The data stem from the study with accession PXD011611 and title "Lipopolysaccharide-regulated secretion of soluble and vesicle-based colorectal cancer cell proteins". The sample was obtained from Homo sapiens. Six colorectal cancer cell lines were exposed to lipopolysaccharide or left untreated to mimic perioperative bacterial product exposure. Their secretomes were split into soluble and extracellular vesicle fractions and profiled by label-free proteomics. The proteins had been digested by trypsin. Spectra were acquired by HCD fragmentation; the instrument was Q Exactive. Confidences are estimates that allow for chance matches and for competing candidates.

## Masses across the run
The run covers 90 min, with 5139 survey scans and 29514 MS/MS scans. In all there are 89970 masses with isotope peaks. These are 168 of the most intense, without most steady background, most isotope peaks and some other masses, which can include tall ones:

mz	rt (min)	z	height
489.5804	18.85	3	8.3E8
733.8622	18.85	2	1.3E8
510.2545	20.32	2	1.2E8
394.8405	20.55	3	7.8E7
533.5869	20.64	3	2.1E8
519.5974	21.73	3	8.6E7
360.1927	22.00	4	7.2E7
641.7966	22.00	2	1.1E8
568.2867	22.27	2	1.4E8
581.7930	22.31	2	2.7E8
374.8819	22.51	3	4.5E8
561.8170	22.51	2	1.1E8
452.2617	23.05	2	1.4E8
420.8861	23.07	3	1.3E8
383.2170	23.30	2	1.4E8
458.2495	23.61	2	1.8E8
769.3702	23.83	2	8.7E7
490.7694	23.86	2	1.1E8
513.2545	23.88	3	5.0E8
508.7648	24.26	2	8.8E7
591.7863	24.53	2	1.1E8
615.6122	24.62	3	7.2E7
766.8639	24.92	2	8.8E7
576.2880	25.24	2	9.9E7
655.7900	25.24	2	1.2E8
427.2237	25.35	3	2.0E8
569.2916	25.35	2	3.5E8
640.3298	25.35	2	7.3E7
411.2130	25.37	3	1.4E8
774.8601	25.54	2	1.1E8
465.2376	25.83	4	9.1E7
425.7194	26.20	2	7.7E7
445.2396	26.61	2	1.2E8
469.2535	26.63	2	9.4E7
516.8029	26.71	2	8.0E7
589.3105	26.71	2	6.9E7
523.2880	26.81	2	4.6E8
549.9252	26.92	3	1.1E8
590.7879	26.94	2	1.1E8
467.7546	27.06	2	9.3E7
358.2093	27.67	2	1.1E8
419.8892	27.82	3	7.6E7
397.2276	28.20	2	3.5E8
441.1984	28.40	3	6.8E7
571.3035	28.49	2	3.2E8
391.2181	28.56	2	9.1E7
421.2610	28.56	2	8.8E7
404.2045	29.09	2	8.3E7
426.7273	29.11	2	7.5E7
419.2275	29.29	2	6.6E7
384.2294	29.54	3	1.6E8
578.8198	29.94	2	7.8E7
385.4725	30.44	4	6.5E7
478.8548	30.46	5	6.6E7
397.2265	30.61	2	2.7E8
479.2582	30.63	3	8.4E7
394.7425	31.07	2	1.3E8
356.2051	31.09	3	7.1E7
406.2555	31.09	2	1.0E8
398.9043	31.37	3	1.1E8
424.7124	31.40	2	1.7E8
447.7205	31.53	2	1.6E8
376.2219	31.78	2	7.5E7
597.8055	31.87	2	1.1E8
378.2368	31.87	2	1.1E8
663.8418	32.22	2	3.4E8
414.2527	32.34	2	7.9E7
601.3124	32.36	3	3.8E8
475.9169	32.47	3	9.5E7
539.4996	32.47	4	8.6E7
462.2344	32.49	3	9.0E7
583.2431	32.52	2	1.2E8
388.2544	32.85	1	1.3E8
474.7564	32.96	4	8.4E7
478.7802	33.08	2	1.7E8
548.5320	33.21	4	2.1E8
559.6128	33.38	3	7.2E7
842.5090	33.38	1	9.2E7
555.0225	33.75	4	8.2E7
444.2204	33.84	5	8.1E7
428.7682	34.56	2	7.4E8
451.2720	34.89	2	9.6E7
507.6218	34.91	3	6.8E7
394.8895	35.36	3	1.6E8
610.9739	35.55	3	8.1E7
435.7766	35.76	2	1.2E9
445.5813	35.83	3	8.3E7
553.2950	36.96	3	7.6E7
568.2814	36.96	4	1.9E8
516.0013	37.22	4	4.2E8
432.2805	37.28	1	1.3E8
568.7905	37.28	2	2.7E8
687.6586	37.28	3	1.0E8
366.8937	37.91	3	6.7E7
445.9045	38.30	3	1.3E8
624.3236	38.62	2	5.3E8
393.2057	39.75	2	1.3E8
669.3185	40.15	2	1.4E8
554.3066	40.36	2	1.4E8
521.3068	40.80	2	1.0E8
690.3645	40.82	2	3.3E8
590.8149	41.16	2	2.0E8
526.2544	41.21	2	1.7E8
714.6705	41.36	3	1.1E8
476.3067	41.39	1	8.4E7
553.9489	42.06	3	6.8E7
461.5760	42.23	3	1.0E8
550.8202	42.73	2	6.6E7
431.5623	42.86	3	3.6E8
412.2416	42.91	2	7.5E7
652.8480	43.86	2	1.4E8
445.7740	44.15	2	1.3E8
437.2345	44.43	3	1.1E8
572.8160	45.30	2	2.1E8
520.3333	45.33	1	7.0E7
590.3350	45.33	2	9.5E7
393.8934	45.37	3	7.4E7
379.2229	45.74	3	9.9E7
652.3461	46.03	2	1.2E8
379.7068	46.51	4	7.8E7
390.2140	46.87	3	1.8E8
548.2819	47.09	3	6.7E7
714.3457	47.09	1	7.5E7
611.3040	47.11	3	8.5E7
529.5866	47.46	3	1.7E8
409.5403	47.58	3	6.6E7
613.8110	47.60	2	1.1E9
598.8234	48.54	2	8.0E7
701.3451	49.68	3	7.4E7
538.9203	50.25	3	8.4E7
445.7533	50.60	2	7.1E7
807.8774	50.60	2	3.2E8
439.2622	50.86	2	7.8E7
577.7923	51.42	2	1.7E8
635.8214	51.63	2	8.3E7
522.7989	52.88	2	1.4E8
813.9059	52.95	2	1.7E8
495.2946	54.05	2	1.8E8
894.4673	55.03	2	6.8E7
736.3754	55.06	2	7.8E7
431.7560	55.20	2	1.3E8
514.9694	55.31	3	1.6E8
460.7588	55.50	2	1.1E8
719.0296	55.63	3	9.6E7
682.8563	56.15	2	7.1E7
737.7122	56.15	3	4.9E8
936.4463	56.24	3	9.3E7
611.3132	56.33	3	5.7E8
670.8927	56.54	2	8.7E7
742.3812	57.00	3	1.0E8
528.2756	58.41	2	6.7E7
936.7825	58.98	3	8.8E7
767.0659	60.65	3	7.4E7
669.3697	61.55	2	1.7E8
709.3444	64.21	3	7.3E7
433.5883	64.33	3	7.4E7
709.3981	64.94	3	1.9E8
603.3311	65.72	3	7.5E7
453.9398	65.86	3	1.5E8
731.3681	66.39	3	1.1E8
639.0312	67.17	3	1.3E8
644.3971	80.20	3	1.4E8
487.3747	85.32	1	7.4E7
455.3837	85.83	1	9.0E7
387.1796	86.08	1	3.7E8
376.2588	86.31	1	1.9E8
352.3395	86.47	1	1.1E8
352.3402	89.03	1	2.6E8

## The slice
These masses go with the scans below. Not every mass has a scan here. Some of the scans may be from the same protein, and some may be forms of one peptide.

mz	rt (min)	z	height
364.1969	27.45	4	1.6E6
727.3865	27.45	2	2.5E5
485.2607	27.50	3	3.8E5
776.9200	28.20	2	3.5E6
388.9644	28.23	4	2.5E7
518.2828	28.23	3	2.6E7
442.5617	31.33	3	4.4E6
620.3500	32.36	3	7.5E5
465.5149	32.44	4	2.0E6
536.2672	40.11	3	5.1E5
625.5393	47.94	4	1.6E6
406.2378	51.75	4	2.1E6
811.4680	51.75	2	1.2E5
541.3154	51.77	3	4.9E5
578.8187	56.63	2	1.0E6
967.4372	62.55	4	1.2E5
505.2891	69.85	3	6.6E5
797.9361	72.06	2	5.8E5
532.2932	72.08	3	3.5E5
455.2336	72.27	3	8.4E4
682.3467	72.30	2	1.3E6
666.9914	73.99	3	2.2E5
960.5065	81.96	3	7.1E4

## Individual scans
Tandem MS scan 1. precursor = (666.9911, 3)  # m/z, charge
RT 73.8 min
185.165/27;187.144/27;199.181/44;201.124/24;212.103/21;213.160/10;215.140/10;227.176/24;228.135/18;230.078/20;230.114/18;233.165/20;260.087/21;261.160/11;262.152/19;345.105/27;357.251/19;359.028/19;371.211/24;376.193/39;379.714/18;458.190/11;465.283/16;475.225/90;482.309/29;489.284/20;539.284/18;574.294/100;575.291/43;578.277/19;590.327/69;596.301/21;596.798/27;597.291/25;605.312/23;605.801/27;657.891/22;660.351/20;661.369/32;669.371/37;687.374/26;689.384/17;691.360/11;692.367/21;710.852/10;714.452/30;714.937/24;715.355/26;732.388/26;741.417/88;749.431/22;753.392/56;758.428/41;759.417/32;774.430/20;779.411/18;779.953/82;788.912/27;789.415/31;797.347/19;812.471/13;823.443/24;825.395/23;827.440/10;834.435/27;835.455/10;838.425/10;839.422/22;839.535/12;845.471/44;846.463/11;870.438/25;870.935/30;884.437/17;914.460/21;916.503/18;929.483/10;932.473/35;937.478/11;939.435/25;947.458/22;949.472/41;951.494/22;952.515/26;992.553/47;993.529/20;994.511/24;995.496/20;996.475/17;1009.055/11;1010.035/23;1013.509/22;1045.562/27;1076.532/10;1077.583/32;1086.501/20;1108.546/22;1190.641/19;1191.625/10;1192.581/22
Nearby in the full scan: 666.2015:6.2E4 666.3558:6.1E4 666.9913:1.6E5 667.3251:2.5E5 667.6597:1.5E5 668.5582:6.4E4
Assignments: 475.225: y4 | 574.294: y5 +V | 687.374: y6 +L | 834.435: y7 +F | 949.472: y8 +D | 1077.583: y9 +K | 539.284: y9 2+ | 1190.641: y10 +I | 660.351: y11 2+ +E | 753.392: y12 2+ +W | 788.912: y13 2+ +A | 870.438: y14 2+ +Y | 260.087: b3 +DGS | 458.190: y4-NH3 | 669.371: y6-H2O | 789.415: y13 2+ iso1 | 870.935: y14 2+ iso1
Candidate: DGSYAWEIKDFLVGQDR (near certain, 99%)
Source protein: LRP chaperone MESD (MESD, Q14696)

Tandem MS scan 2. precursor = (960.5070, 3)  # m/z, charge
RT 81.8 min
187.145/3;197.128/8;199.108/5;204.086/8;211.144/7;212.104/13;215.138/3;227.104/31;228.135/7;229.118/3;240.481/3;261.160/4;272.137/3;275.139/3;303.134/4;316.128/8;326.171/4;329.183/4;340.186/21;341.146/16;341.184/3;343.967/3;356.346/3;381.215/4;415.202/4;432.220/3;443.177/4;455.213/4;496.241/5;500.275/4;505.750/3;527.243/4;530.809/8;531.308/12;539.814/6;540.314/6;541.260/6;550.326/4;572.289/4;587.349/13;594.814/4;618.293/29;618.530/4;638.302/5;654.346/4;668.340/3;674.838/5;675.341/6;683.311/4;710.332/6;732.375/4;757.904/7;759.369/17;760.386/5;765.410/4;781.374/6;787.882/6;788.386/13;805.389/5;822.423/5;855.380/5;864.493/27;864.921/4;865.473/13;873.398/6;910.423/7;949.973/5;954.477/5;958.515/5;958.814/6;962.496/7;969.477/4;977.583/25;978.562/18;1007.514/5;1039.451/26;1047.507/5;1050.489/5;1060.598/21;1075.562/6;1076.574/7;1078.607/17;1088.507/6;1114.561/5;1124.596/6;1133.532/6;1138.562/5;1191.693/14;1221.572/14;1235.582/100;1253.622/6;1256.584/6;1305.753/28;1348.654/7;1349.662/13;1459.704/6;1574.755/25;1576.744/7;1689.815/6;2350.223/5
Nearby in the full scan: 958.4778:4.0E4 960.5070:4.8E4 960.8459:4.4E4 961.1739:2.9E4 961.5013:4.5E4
Assignments: 381.215: y3 +YAK | 496.241: y4 +D | 710.332: y6 +AE[+14.0157] | 781.374: y7 +A | 910.423: y8 +E | 1039.451: y9 +E | 1235.582: y11 +PV | 618.293: y11 2+ | 1348.654: y12 +L | 674.838: y12 2+ | 1574.755: y14 +PE | 787.882: y14 2+ | 211.144: b2 +LP | 550.326: b5 +IPE | 765.410: b7 +SQ | 864.493: b8 +V | 977.583: b9 +I | 1078.607: b10 +T | 1191.693: b11 +I | 1305.753: b12 +N | 1459.704: y13-H2O | 1060.598: b10-H2O | 187.145: int. IT-CO | 197.128: int. PV | 199.108: int. PE-CO | 212.104: int. NP | 215.138: int. IT | 227.104: int. PE | 228.135: int. QV | 229.118: int. VE | 326.171: int. PVE | 329.183: int. TIN | 340.186: int. IPE | 341.146: int. NPE | 455.213: int. PVEE | 541.260: int. PESQV | 654.346: int. PESQVI | 675.341: y12 2+ iso1
Candidate: LPIPESQVITINPELPVEEAAE[+14.0157]DYAK (very likely, 85%)
Source protein: 6-phosphogluconolactonase (PGLS, O95336)

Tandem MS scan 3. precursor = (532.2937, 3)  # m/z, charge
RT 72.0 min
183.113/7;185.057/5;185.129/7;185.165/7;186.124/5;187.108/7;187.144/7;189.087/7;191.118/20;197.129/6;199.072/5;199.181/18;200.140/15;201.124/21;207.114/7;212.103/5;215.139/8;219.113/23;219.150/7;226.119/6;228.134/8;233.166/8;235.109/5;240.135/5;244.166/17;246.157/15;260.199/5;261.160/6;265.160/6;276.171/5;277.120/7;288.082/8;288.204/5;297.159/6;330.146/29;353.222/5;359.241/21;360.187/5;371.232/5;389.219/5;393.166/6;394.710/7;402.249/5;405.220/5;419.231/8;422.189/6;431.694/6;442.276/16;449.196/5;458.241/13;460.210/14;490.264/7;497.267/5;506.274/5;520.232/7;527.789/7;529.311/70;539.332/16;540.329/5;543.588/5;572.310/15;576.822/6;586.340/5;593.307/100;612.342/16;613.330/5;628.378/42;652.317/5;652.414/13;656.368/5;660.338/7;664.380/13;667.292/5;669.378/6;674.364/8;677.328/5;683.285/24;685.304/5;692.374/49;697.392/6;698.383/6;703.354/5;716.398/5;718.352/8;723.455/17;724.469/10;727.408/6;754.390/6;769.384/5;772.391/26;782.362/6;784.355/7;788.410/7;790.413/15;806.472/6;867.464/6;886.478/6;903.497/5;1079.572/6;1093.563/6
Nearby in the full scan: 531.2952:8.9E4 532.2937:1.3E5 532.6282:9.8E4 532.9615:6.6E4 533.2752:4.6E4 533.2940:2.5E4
Assignments: 246.157: y2 +AR | 359.241: y3 +L | 506.274: y4 +M[+15.9949] | 593.307: y5 +S | 297.159: y5 2+ | 692.374: y6 +V | 1093.563: y11 | 219.113: b2 +FA | 389.219: b4 +LG | 790.413: b9 | 903.497: b10 +L | 442.276: y4-CH4SO | 529.311: y5-CH4SO | 265.160: y5-CH4SO 2+ | 628.378: y6-CH4SO | 674.364: y6-H2O | 772.391: b9-H2O | 191.118: a2 | 371.232: int. LGLS
Candidate: FALGLSGGSLVSM[+15.9949]LAR (near certain, 99%)
Source protein: 6-phosphogluconolactonase (PGLS, O95336)

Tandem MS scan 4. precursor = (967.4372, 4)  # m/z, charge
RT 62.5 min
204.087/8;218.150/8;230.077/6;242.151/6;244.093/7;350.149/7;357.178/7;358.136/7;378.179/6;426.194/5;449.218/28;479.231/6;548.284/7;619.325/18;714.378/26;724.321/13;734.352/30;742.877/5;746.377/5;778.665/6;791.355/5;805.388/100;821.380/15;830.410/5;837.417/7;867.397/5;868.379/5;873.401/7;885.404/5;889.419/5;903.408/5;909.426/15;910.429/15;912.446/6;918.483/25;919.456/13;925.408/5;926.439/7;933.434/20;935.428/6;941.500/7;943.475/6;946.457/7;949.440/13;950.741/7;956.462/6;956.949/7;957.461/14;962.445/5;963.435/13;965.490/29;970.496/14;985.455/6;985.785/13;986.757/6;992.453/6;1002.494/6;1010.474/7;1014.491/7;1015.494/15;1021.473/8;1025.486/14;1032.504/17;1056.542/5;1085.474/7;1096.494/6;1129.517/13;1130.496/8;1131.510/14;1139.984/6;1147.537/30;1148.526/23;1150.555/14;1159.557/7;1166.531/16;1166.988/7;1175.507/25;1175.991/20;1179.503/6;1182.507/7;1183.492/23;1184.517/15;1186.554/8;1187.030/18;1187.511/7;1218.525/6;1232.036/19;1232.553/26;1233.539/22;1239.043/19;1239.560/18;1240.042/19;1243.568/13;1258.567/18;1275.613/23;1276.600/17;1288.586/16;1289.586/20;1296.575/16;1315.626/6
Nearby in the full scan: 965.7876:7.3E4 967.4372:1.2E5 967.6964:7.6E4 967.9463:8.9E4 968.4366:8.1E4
Assignments: 218.150: y2 +AK | 378.179: y3 +C[+57.0215] | 449.218: y4 +A | 548.284: y5 +V | 619.325: y6 +A | 734.352: y7 +D | 805.388: y8 +A | 918.483: y9 +I | 1032.504: y10 +N | 1147.537: y11 +D | 1275.613: y12 +Q | 830.410: y16 2+ | 910.429: y17 2+ +C[+57.0215] | 350.149: b2 +YW | 1183.492: b21 2+ | 1240.042: b22 2+ +L | 1296.575: b23 2+ +L | 1021.473: b27 3+ | 1014.491: y10-H2O | 1015.494: y10-NH3 | 1129.517: y11-H2O | 1130.496: y11-NH3 | 1258.567: y12-NH3 | 742.877: y14-NH3 2+ | 1289.586: precursor 3+ | 242.151: int. AVA | 357.178: int. LQD | 358.136: int. QDN
Candidate: YWC[+57.0215]NDGKTP[+15.9949]GAVNAC[+57.0215]HLSC[+57.0215]SALLQDNIADAVAC[+57.0215]AK (likely, 65%); or YWC[+57.0215]NDGKTPGAVNAC[+57.0215]H[+15.9949]LSC[+57.0215]SALLQDNIADAVAC[+57.0215]AK (long shot, 5%)
Source protein: Lysozyme C (LYZ, P61626), if the peptide is right

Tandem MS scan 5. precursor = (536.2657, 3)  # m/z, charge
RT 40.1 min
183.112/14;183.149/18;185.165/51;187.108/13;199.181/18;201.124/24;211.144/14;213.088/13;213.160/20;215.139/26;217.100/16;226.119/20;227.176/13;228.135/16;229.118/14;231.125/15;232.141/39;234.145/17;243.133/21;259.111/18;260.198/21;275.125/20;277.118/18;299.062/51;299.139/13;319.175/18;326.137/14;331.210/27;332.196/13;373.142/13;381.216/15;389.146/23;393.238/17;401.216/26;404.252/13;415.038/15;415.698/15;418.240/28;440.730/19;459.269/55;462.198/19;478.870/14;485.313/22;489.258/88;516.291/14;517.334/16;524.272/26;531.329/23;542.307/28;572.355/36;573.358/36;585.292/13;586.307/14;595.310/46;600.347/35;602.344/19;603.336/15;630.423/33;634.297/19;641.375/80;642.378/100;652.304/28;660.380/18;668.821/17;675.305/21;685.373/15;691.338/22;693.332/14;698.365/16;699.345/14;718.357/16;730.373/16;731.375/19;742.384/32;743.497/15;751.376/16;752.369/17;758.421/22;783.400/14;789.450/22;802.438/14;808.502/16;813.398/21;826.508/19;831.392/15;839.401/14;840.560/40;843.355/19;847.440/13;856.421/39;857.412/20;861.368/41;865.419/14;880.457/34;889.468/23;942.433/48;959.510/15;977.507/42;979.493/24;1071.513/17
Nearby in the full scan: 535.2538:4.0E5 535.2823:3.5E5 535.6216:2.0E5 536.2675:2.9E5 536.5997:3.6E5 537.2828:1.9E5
Assignments: 234.145: y2 +SK | 381.216: y3 +F | 524.272: y4 +E[+14.0157] | 595.310: y5 +A | 742.384: y6 +F | 856.421: y7 +N | 652.304: b6 | 751.376: b7 +V | 865.419: b8 +N | 839.401: y7-NH3 | 634.297: b6-H2O
Candidate: KHPDSSVNFAE[+14.0157]FSK (toss-up, 40%)
Source protein: High mobility group protein B2 (HMGB2, P26583), if the peptide is right

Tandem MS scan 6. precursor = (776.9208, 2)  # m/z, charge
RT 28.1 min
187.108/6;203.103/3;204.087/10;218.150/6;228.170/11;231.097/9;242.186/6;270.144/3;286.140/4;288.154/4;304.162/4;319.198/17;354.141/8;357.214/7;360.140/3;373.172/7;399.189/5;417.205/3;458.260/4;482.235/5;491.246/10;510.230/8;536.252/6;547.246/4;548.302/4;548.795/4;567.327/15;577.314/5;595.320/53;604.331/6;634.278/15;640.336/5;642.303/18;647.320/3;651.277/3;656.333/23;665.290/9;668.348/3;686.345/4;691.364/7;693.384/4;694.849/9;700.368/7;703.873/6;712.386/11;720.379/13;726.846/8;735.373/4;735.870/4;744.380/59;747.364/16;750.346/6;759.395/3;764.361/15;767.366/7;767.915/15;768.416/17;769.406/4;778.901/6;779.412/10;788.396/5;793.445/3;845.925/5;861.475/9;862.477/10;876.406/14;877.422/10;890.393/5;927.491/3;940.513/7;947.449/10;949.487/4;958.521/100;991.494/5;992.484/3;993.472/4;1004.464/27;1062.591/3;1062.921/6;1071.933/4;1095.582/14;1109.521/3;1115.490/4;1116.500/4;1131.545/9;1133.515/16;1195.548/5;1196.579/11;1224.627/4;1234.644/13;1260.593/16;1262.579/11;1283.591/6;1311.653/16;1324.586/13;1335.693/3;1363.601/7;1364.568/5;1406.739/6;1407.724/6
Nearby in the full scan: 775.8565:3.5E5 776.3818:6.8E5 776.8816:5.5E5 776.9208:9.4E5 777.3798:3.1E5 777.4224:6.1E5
Assignments: 218.150: y2 +AK | 319.198: y3 +T | 491.246: y5 +GD | 604.331: y6 +I | 691.364: y7 +S | 861.475: y9 +GL | 958.521: y10 +P | 1095.582: y11 +H | 1224.627: y12 +E | 1311.653: y13 +S | 656.333: y13 2+ | 720.379: y14 2+ +K | 242.186: b2 +IK | 458.260: b4 +SE | 595.320: b5 +H | 862.477: b8 +PGL | 1062.591: b10 +SI | 1234.644: b12 +GD | 1335.693: b13 +T | 668.348: b13 2+ | 1406.739: b14 +A | 703.873: b14 2+ | 940.513: y10-H2O | 647.320: y13-H2O 2+ | 577.314: b5-H2O | 567.327: a5 | 767.915: precursor-H2O 2+ | 768.416: precursor-NH3 2+ | 286.140: int. IGD | 354.141: int. SEH | 373.172: int. SIGD | 482.235: int. KSEH
Candidate: IKSEHPGLSIGDTAK (near certain, 99%)
Source protein: High mobility group protein B2 (HMGB2, P26583)

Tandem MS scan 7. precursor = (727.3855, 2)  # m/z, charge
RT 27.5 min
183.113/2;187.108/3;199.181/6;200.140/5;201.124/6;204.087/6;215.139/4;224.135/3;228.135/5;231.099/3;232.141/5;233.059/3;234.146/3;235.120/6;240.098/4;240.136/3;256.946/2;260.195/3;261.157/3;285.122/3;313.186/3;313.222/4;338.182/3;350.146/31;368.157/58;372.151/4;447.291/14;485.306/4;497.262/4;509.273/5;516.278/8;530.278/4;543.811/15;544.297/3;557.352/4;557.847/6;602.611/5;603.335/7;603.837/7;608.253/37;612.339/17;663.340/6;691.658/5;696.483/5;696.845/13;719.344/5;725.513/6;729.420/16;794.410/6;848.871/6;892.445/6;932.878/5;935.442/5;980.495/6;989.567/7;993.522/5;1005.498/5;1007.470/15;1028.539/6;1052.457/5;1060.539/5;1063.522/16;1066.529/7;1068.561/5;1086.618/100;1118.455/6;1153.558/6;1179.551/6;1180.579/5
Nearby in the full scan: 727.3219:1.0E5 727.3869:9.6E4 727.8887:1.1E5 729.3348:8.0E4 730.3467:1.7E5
Assignments: 447.291: y4 | 989.567: y10 | 1086.618: y11 +P | 543.811: y11 2+ | 612.339: y12 2+ +H | 231.099: b2 +SE[+14.0157] | 368.157: b3 +H | 892.445: b9 | 1007.470: b10 +D | 1179.551: b12 +TA | 603.335: y12-H2O 2+ | 603.837: y12-NH3 2+ | 350.146: b3-H2O | 183.113: int. LS-H2O | 200.140: int. AK | 201.124: int. LS | 235.120: int. HP
Candidate: SE[+14.0157]HPGLSIGDTAKK (toss-up, 40%)
Source protein: High mobility group protein B2 (HMGB2, P26583), if the peptide is right

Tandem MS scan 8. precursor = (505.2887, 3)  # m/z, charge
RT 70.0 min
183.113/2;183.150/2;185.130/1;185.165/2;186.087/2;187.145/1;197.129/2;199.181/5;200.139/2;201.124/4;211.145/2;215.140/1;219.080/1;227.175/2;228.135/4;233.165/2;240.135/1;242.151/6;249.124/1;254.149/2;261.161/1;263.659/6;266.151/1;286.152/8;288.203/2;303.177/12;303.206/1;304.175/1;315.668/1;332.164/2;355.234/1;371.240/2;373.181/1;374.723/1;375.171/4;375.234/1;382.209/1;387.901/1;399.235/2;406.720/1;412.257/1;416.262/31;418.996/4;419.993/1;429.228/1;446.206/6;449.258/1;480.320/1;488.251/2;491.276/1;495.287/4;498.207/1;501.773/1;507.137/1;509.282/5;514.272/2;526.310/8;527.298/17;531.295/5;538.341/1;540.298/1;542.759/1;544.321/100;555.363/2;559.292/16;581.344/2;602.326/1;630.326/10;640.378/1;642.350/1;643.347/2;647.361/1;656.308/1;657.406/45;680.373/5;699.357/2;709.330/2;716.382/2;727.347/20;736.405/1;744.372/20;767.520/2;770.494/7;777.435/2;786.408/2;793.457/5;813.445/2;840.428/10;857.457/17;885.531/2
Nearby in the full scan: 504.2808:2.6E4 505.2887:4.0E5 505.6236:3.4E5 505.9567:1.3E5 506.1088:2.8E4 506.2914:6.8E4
Assignments: 303.177: y2 +QR | 416.262: y3 +I | 544.321: y4 +Q | 657.406: y5 +L | 770.494: y6 +L | 228.135: b3 +AGV | 375.171: b4 +M[+15.9949] | 446.206: b5 +A | 559.292: b6 +L | 630.326: b7 +A | 744.372: b8 +N | 857.457: b9 +L | 286.152: y2-NH3 | 399.235: y3-NH3 | 526.310: y4-H2O | 527.298: y4-NH3 | 640.378: y5-NH3 | 382.209: b5-CH4SO | 680.373: b8-CH4SO | 727.347: b8-NH3 | 793.457: b9-CH4SO | 840.428: b9-NH3 | 200.139: a3 | 531.295: a6 | 716.382: a8 | 185.130: int. AL | 186.087: int. AN | 199.181: int. LL-CO | 219.080: int. M[+15.9949]A | 227.175: int. LL | 242.151: int. LQ | 332.164: int. M[+15.9949]AL | 355.234: int. LLQ | 412.257: int. LANL
Candidate: AGVM[+15.9949]ALANLLQIQR (near certain, 99%)
Source protein: RNA transcription, translation and transport factor protein (RTRAF, Q9Y224)

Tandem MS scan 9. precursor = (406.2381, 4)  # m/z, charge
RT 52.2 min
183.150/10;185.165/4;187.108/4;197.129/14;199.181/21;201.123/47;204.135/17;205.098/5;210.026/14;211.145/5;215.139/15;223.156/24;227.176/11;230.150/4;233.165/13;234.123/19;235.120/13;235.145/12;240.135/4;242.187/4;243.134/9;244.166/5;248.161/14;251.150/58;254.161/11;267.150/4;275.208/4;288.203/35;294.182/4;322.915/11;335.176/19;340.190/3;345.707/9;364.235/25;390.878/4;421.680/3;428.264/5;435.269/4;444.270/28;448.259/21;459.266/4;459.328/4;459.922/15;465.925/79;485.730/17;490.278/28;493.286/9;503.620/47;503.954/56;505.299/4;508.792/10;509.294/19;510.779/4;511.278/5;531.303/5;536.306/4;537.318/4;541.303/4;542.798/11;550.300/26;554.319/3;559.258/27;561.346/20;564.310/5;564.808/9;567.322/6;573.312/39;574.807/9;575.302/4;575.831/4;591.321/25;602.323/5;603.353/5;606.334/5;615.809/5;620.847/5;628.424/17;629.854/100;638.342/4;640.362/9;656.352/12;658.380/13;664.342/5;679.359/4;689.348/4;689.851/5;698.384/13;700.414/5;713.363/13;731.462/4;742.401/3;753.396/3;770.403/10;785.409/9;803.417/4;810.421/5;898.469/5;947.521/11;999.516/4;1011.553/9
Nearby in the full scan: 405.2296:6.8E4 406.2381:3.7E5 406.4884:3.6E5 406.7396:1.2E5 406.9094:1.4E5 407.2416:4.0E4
Assignments: 248.161: y2 +TK | 444.270: y7 2+ | 508.792: y8 2+ +E | 573.312: y9 2+ +E | 629.854: y10 2+ +I | 698.384: y11 2+ +H | 465.925: y11 3+ | 503.620: y12 3+ +L | 227.176: b2 +LL | 364.235: b3 +H | 567.322: b9 2+ | 230.150: y2-H2O | 564.310: y9-H2O 2+ | 620.847: y10-H2O 2+ | 199.181: a2 | 503.954: y12 3+ iso1
Candidate: LLHIEELRELQTK (near certain, 99%)
Source protein: RNA transcription, translation and transport factor protein (RTRAF, Q9Y224)

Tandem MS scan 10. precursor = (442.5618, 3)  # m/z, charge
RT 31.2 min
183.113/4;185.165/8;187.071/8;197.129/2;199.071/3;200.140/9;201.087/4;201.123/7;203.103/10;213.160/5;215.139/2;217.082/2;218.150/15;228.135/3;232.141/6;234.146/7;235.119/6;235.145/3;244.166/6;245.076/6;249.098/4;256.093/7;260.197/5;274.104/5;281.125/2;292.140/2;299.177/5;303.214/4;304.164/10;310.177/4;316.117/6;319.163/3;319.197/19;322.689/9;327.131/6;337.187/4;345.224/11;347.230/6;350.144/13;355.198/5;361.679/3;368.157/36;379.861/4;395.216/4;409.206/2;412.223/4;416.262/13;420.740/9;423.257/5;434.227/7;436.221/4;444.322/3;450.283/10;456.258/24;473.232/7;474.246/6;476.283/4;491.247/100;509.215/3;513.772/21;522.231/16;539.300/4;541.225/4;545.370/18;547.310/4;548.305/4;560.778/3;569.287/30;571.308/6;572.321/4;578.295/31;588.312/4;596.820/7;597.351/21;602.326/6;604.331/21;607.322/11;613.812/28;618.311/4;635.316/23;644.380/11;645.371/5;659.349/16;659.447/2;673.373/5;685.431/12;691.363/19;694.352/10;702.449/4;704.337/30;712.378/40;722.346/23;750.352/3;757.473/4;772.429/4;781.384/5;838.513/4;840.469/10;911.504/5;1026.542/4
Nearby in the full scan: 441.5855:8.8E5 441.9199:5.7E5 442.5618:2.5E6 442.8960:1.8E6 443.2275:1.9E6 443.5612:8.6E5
Relative to scan 6, this peptide measures about 227.16 Da lighter. The peaks in common include scan 6's y2, y3, y5, y6 and y7. Shifted by that mass: scan 6's b5 to 368.157 (b3 here), b8 to 635.316 (b6 here).
Assignments: 218.150: y2 +AK | 319.197: y3 +T | 434.227: y4 +D | 491.247: y5 +G | 604.331: y6 +I | 691.363: y7 +S | 368.157: b3 +SE[+14.0157]H | 522.231: b5 +PG | 635.316: b6 +L | 722.346: b7 +S | 361.679: b7 2+ | 200.140: y2-H2O | 201.123: y2-NH3 | 473.232: y5-H2O | 350.144: b3-H2O | 704.337: b7-H2O | 203.103: a2 | 607.322: a6 | 694.352: a7 | 256.093: int. GDT-H2O | 274.104: int. GDT | 292.140: int. HPG | 355.198: int. PGLS
Candidate: SE[+14.0157]HPGLSIGDTAK (likely, 75%)
Source protein: High mobility group protein B2 (HMGB2, P26583), if the peptide is right

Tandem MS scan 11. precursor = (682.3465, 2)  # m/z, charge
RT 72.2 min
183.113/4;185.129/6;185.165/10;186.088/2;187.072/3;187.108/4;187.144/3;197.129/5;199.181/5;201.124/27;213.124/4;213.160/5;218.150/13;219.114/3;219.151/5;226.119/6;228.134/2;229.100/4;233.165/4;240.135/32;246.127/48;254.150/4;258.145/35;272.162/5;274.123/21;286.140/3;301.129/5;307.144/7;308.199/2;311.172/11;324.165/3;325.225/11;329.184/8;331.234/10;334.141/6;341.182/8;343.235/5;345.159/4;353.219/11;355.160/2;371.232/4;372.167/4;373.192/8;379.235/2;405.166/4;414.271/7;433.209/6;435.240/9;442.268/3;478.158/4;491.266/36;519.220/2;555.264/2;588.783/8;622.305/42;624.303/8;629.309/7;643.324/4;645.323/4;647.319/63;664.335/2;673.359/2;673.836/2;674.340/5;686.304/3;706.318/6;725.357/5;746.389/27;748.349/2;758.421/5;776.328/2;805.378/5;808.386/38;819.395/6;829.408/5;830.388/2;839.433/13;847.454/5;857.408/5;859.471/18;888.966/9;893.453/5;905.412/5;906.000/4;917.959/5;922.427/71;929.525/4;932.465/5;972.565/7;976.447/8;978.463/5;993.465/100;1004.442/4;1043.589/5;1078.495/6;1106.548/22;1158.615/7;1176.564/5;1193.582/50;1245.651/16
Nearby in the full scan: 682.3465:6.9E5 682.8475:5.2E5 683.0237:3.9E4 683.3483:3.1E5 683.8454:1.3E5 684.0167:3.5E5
Assignments: 218.150: y2 +AK | 331.234: y3 +L | 491.266: y4 +C[+57.0215] | 622.305: y5 +M | 808.386: y6 +W | 922.427: y7 +N | 993.465: y8 +A | 1106.548: y9 +L | 1193.582: y10 +S | 258.145: b3 +GIS | 371.232: b4 +L | 442.268: b5 +A | 201.124: y2-NH3 | 976.447: y8-NH3 | 1176.564: y10-NH3 | 588.783: y10-NH3 2+ | 645.323: y11-NH3 2+ | 240.135: b3-H2O | 353.219: b4-H2O | 725.357: b7-NH3 | 343.235: a4 | 414.271: a5 | 673.836: precursor-NH3 2+ | 185.129: int. LA | 186.088: int. AN | 246.127: int. C[+57.0215]L-CO | 254.150: int. SLA-H2O | 272.162: int. SLA | 274.123: int. C[+57.0215]L | 301.129: int. NW | 345.159: int. C[+57.0215]LA | 372.167: int. ANW | 405.166: int. MC[+57.0215]L | 478.158: int. WMC[+57.0215]
Candidate: GISLANWMC[+57.0215]LAK (near certain, 99%)
Source protein: Lysozyme C (LYZ, P61626)

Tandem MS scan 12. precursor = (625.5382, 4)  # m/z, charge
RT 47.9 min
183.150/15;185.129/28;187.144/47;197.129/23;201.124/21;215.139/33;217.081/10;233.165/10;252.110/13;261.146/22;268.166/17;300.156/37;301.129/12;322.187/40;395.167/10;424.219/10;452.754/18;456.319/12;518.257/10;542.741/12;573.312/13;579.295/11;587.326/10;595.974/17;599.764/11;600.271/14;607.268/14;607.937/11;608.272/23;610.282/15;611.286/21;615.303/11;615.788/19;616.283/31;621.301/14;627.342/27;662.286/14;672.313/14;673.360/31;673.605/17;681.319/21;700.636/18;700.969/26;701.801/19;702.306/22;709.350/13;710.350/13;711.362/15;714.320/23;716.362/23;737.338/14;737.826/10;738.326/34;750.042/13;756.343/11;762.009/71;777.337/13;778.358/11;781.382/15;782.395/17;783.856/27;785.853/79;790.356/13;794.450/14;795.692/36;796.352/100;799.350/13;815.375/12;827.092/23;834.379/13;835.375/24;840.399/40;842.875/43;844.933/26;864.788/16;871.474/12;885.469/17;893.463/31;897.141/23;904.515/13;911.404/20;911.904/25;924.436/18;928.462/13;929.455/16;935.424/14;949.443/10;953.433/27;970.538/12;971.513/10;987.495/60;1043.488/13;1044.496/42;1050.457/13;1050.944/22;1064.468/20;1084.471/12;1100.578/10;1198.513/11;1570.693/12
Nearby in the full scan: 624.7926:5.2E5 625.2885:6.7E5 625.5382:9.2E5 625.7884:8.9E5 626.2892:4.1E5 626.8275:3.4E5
Assignments: 322.187: y2 +FR | 681.319: y5 +ETE | 796.352: y6 +D | 924.436: y7 +K | 1084.471: y8 +C[+57.0215] | 542.741: y8 2+ | 1198.513: y9 +N | 599.764: y9 2+ | 701.801: y11 2+ +GF | 737.338: y12 2+ +A | 1570.693: y13 +P | 785.853: y13 2+ | 842.875: y14 2+ +N | 911.404: y15 2+ +H | 607.937: y15 3+ | 662.286: y16 3+ +Y | 1050.457: y17 2+ +D | 700.636: y17 3+ | 738.326: y18 3+ +L | 762.009: y19 3+ +A | 795.692: y20 3+ +T | 215.139: b2 +LT | 928.462: b8 | 777.337: y13-NH3 2+ | 197.129: b2-H2O | 268.166: b3-H2O | 187.144: a2 | 300.156: int. ALD | 600.271: y9 2+ iso1 | 608.272: y15 3+ iso1 | 700.969: y17 3+ iso1 | 702.306: y11 2+ iso1 | 911.904: y15 2+ iso1
Candidate: LTALDYHNPAGFNC[+57.0215]KDETEFR selected as M+1 (likely, 75%)
Source protein: RNA transcription, translation and transport factor protein (RTRAF, Q9Y224), if the peptide is right

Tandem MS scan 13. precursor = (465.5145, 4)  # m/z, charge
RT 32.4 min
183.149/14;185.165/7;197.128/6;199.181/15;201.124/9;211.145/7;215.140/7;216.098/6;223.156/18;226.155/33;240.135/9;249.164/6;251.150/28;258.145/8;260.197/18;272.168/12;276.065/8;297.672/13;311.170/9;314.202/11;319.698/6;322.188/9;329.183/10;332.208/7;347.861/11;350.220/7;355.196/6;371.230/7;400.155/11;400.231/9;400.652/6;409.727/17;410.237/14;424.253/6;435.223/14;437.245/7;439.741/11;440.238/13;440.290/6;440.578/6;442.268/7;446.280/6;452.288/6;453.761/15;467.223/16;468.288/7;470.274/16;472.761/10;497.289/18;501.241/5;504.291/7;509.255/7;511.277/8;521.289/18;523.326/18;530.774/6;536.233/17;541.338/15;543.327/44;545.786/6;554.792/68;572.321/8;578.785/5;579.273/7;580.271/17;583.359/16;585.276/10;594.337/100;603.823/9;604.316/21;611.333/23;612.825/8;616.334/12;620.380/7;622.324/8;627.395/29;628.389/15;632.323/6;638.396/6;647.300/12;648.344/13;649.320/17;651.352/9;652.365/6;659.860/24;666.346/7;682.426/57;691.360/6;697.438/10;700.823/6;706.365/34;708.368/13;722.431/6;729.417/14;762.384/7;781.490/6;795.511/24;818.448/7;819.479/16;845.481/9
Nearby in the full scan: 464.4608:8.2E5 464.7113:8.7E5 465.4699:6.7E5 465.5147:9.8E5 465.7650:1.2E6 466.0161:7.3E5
Assignments: 400.231: y3 +PQR | 497.289: y4 +P | 594.337: y5 +P | 297.672: y5 2+ | 722.431: y6 +K | 819.479: y7 +P | 453.761: y8 2+ +S | 511.277: y9 2+ +D | 554.792: y10 2+ +S | 611.333: y11 2+ +I | 659.860: y12 2+ +P | 440.238: y12 3+ | 258.145: b2 +EK | 371.230: b3 +I | 541.338: b5 +VA | 638.396: b6 +P | 319.698: b6 2+ | 545.786: y10-H2O 2+ | 651.352: y12-NH3 2+ | 240.135: b2-H2O | 452.288: b4-H2O | 523.326: b5-H2O | 620.380: b6-H2O
Candidate: EKIVAPISDSPKPPPQR (near certain, 99%)
Source protein: 6-phosphogluconolactonase (PGLS, O95336)

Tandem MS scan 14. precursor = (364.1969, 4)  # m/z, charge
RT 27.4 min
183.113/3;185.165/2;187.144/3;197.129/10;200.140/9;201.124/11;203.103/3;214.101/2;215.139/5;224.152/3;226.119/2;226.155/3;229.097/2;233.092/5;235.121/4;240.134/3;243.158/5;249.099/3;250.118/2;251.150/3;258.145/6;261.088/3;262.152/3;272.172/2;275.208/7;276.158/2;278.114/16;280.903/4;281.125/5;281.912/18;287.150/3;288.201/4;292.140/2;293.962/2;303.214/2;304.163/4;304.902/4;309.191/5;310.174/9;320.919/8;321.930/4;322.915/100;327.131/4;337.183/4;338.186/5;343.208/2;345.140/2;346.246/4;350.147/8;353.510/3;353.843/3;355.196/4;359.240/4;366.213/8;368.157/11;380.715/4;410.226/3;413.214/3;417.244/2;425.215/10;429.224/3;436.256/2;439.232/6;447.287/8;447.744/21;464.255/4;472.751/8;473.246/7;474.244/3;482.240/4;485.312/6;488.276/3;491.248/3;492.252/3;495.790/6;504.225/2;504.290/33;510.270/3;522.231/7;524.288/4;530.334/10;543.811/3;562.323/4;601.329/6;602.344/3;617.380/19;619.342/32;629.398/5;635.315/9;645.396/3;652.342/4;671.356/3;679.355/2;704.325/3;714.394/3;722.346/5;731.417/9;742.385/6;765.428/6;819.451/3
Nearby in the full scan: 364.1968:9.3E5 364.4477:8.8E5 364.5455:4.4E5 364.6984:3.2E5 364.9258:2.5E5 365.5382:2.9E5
Assignments: 275.208: y2 +KK | 346.246: y3 +A | 224.152: y4 2+ +T | 562.323: y5 +D | 619.342: y6 +G | 310.174: y6 2+ | 819.451: y8 +SI | 543.811: y11 2+ +PGL | 368.157: b3 +SE[+14.0157]H | 522.231: b5 +PG | 635.315: b6 +L | 722.346: b7 +S | 601.329: y6-H2O | 350.147: b3-H2O | 504.225: b5-H2O | 203.103: a2
Candidate: SE[+14.0157]HPGLSIGDTAKK (very likely, 85%)
Source protein: High mobility group protein B2 (HMGB2, P26583)

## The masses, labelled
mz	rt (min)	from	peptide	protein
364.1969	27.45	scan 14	SE[+14.0157]HPGLSIGDTAKK	HMGB2
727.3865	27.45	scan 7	SE[+14.0157]HPGLSIGDTAKK (only a guess)	HMGB2, if the peptide is right
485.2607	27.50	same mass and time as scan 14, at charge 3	SE[+14.0157]HPGLSIGDTAKK	HMGB2
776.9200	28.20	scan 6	IKSEHPGLSIGDTAK	HMGB2
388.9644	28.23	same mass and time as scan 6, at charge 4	IKSEHPGLSIGDTAK	HMGB2
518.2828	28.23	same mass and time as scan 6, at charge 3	IKSEHPGLSIGDTAK	HMGB2
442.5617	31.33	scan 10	SE[+14.0157]HPGLSIGDTAK (uncertain)	HMGB2, if the peptide is right
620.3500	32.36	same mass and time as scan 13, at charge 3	EKIVAPISDSPKPPPQR	PGLS
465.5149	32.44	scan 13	EKIVAPISDSPKPPPQR	PGLS
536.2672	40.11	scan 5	KHPDSSVNFAE[+14.0157]FSK (only a guess)	HMGB2, if the peptide is right
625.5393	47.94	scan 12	LTALDYHNPAGFNC[+57.0215]KDETEFR selected as M+1 (uncertain)	RTRAF, if the peptide is right
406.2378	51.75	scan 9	LLHIEELRELQTK	RTRAF
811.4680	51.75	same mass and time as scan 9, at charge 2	LLHIEELRELQTK	RTRAF
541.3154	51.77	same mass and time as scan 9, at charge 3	LLHIEELRELQTK	RTRAF
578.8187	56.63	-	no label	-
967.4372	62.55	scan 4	YWC[+57.0215]NDGKTP[+15.9949]GAVNAC[+57.0215]HLSC[+57.0215]SALLQDNIADAVAC[+57.0215]AK (uncertain)	LYZ, if the peptide is right
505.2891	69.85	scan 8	AGVM[+15.9949]ALANLLQIQR	RTRAF
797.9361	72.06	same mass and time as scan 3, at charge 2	FALGLSGGSLVSM[+15.9949]LAR	PGLS
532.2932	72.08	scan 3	FALGLSGGSLVSM[+15.9949]LAR	PGLS
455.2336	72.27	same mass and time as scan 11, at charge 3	GISLANWMC[+57.0215]LAK	LYZ
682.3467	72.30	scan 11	GISLANWMC[+57.0215]LAK	LYZ
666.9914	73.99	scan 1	DGSYAWEIKDFLVGQDR	MESD
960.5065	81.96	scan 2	LPIPESQVITINPELPVEEAAE[+14.0157]DYAK	PGLS

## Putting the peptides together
- Scans 2, 3 and 13: 3 peptides of 6-phosphogluconolactonase (PGLS, O95336). These scans cover residues 41-56, 103-128 and 169-185 of its 258 residues.
- Scans 6 and 14: 2 peptides of High mobility group protein B2 (HMGB2, P26583). These scans cover residues 113-128 of its 209 residues. Scans 5, 7 and 10 may belong here too.
- Scans 8 and 9: 2 peptides of RNA transcription, translation and transport factor protein (RTRAF, Q9Y224). These scans cover residues 132-145 and 206-218 of its 244 residues. Scan 12 may belong here too.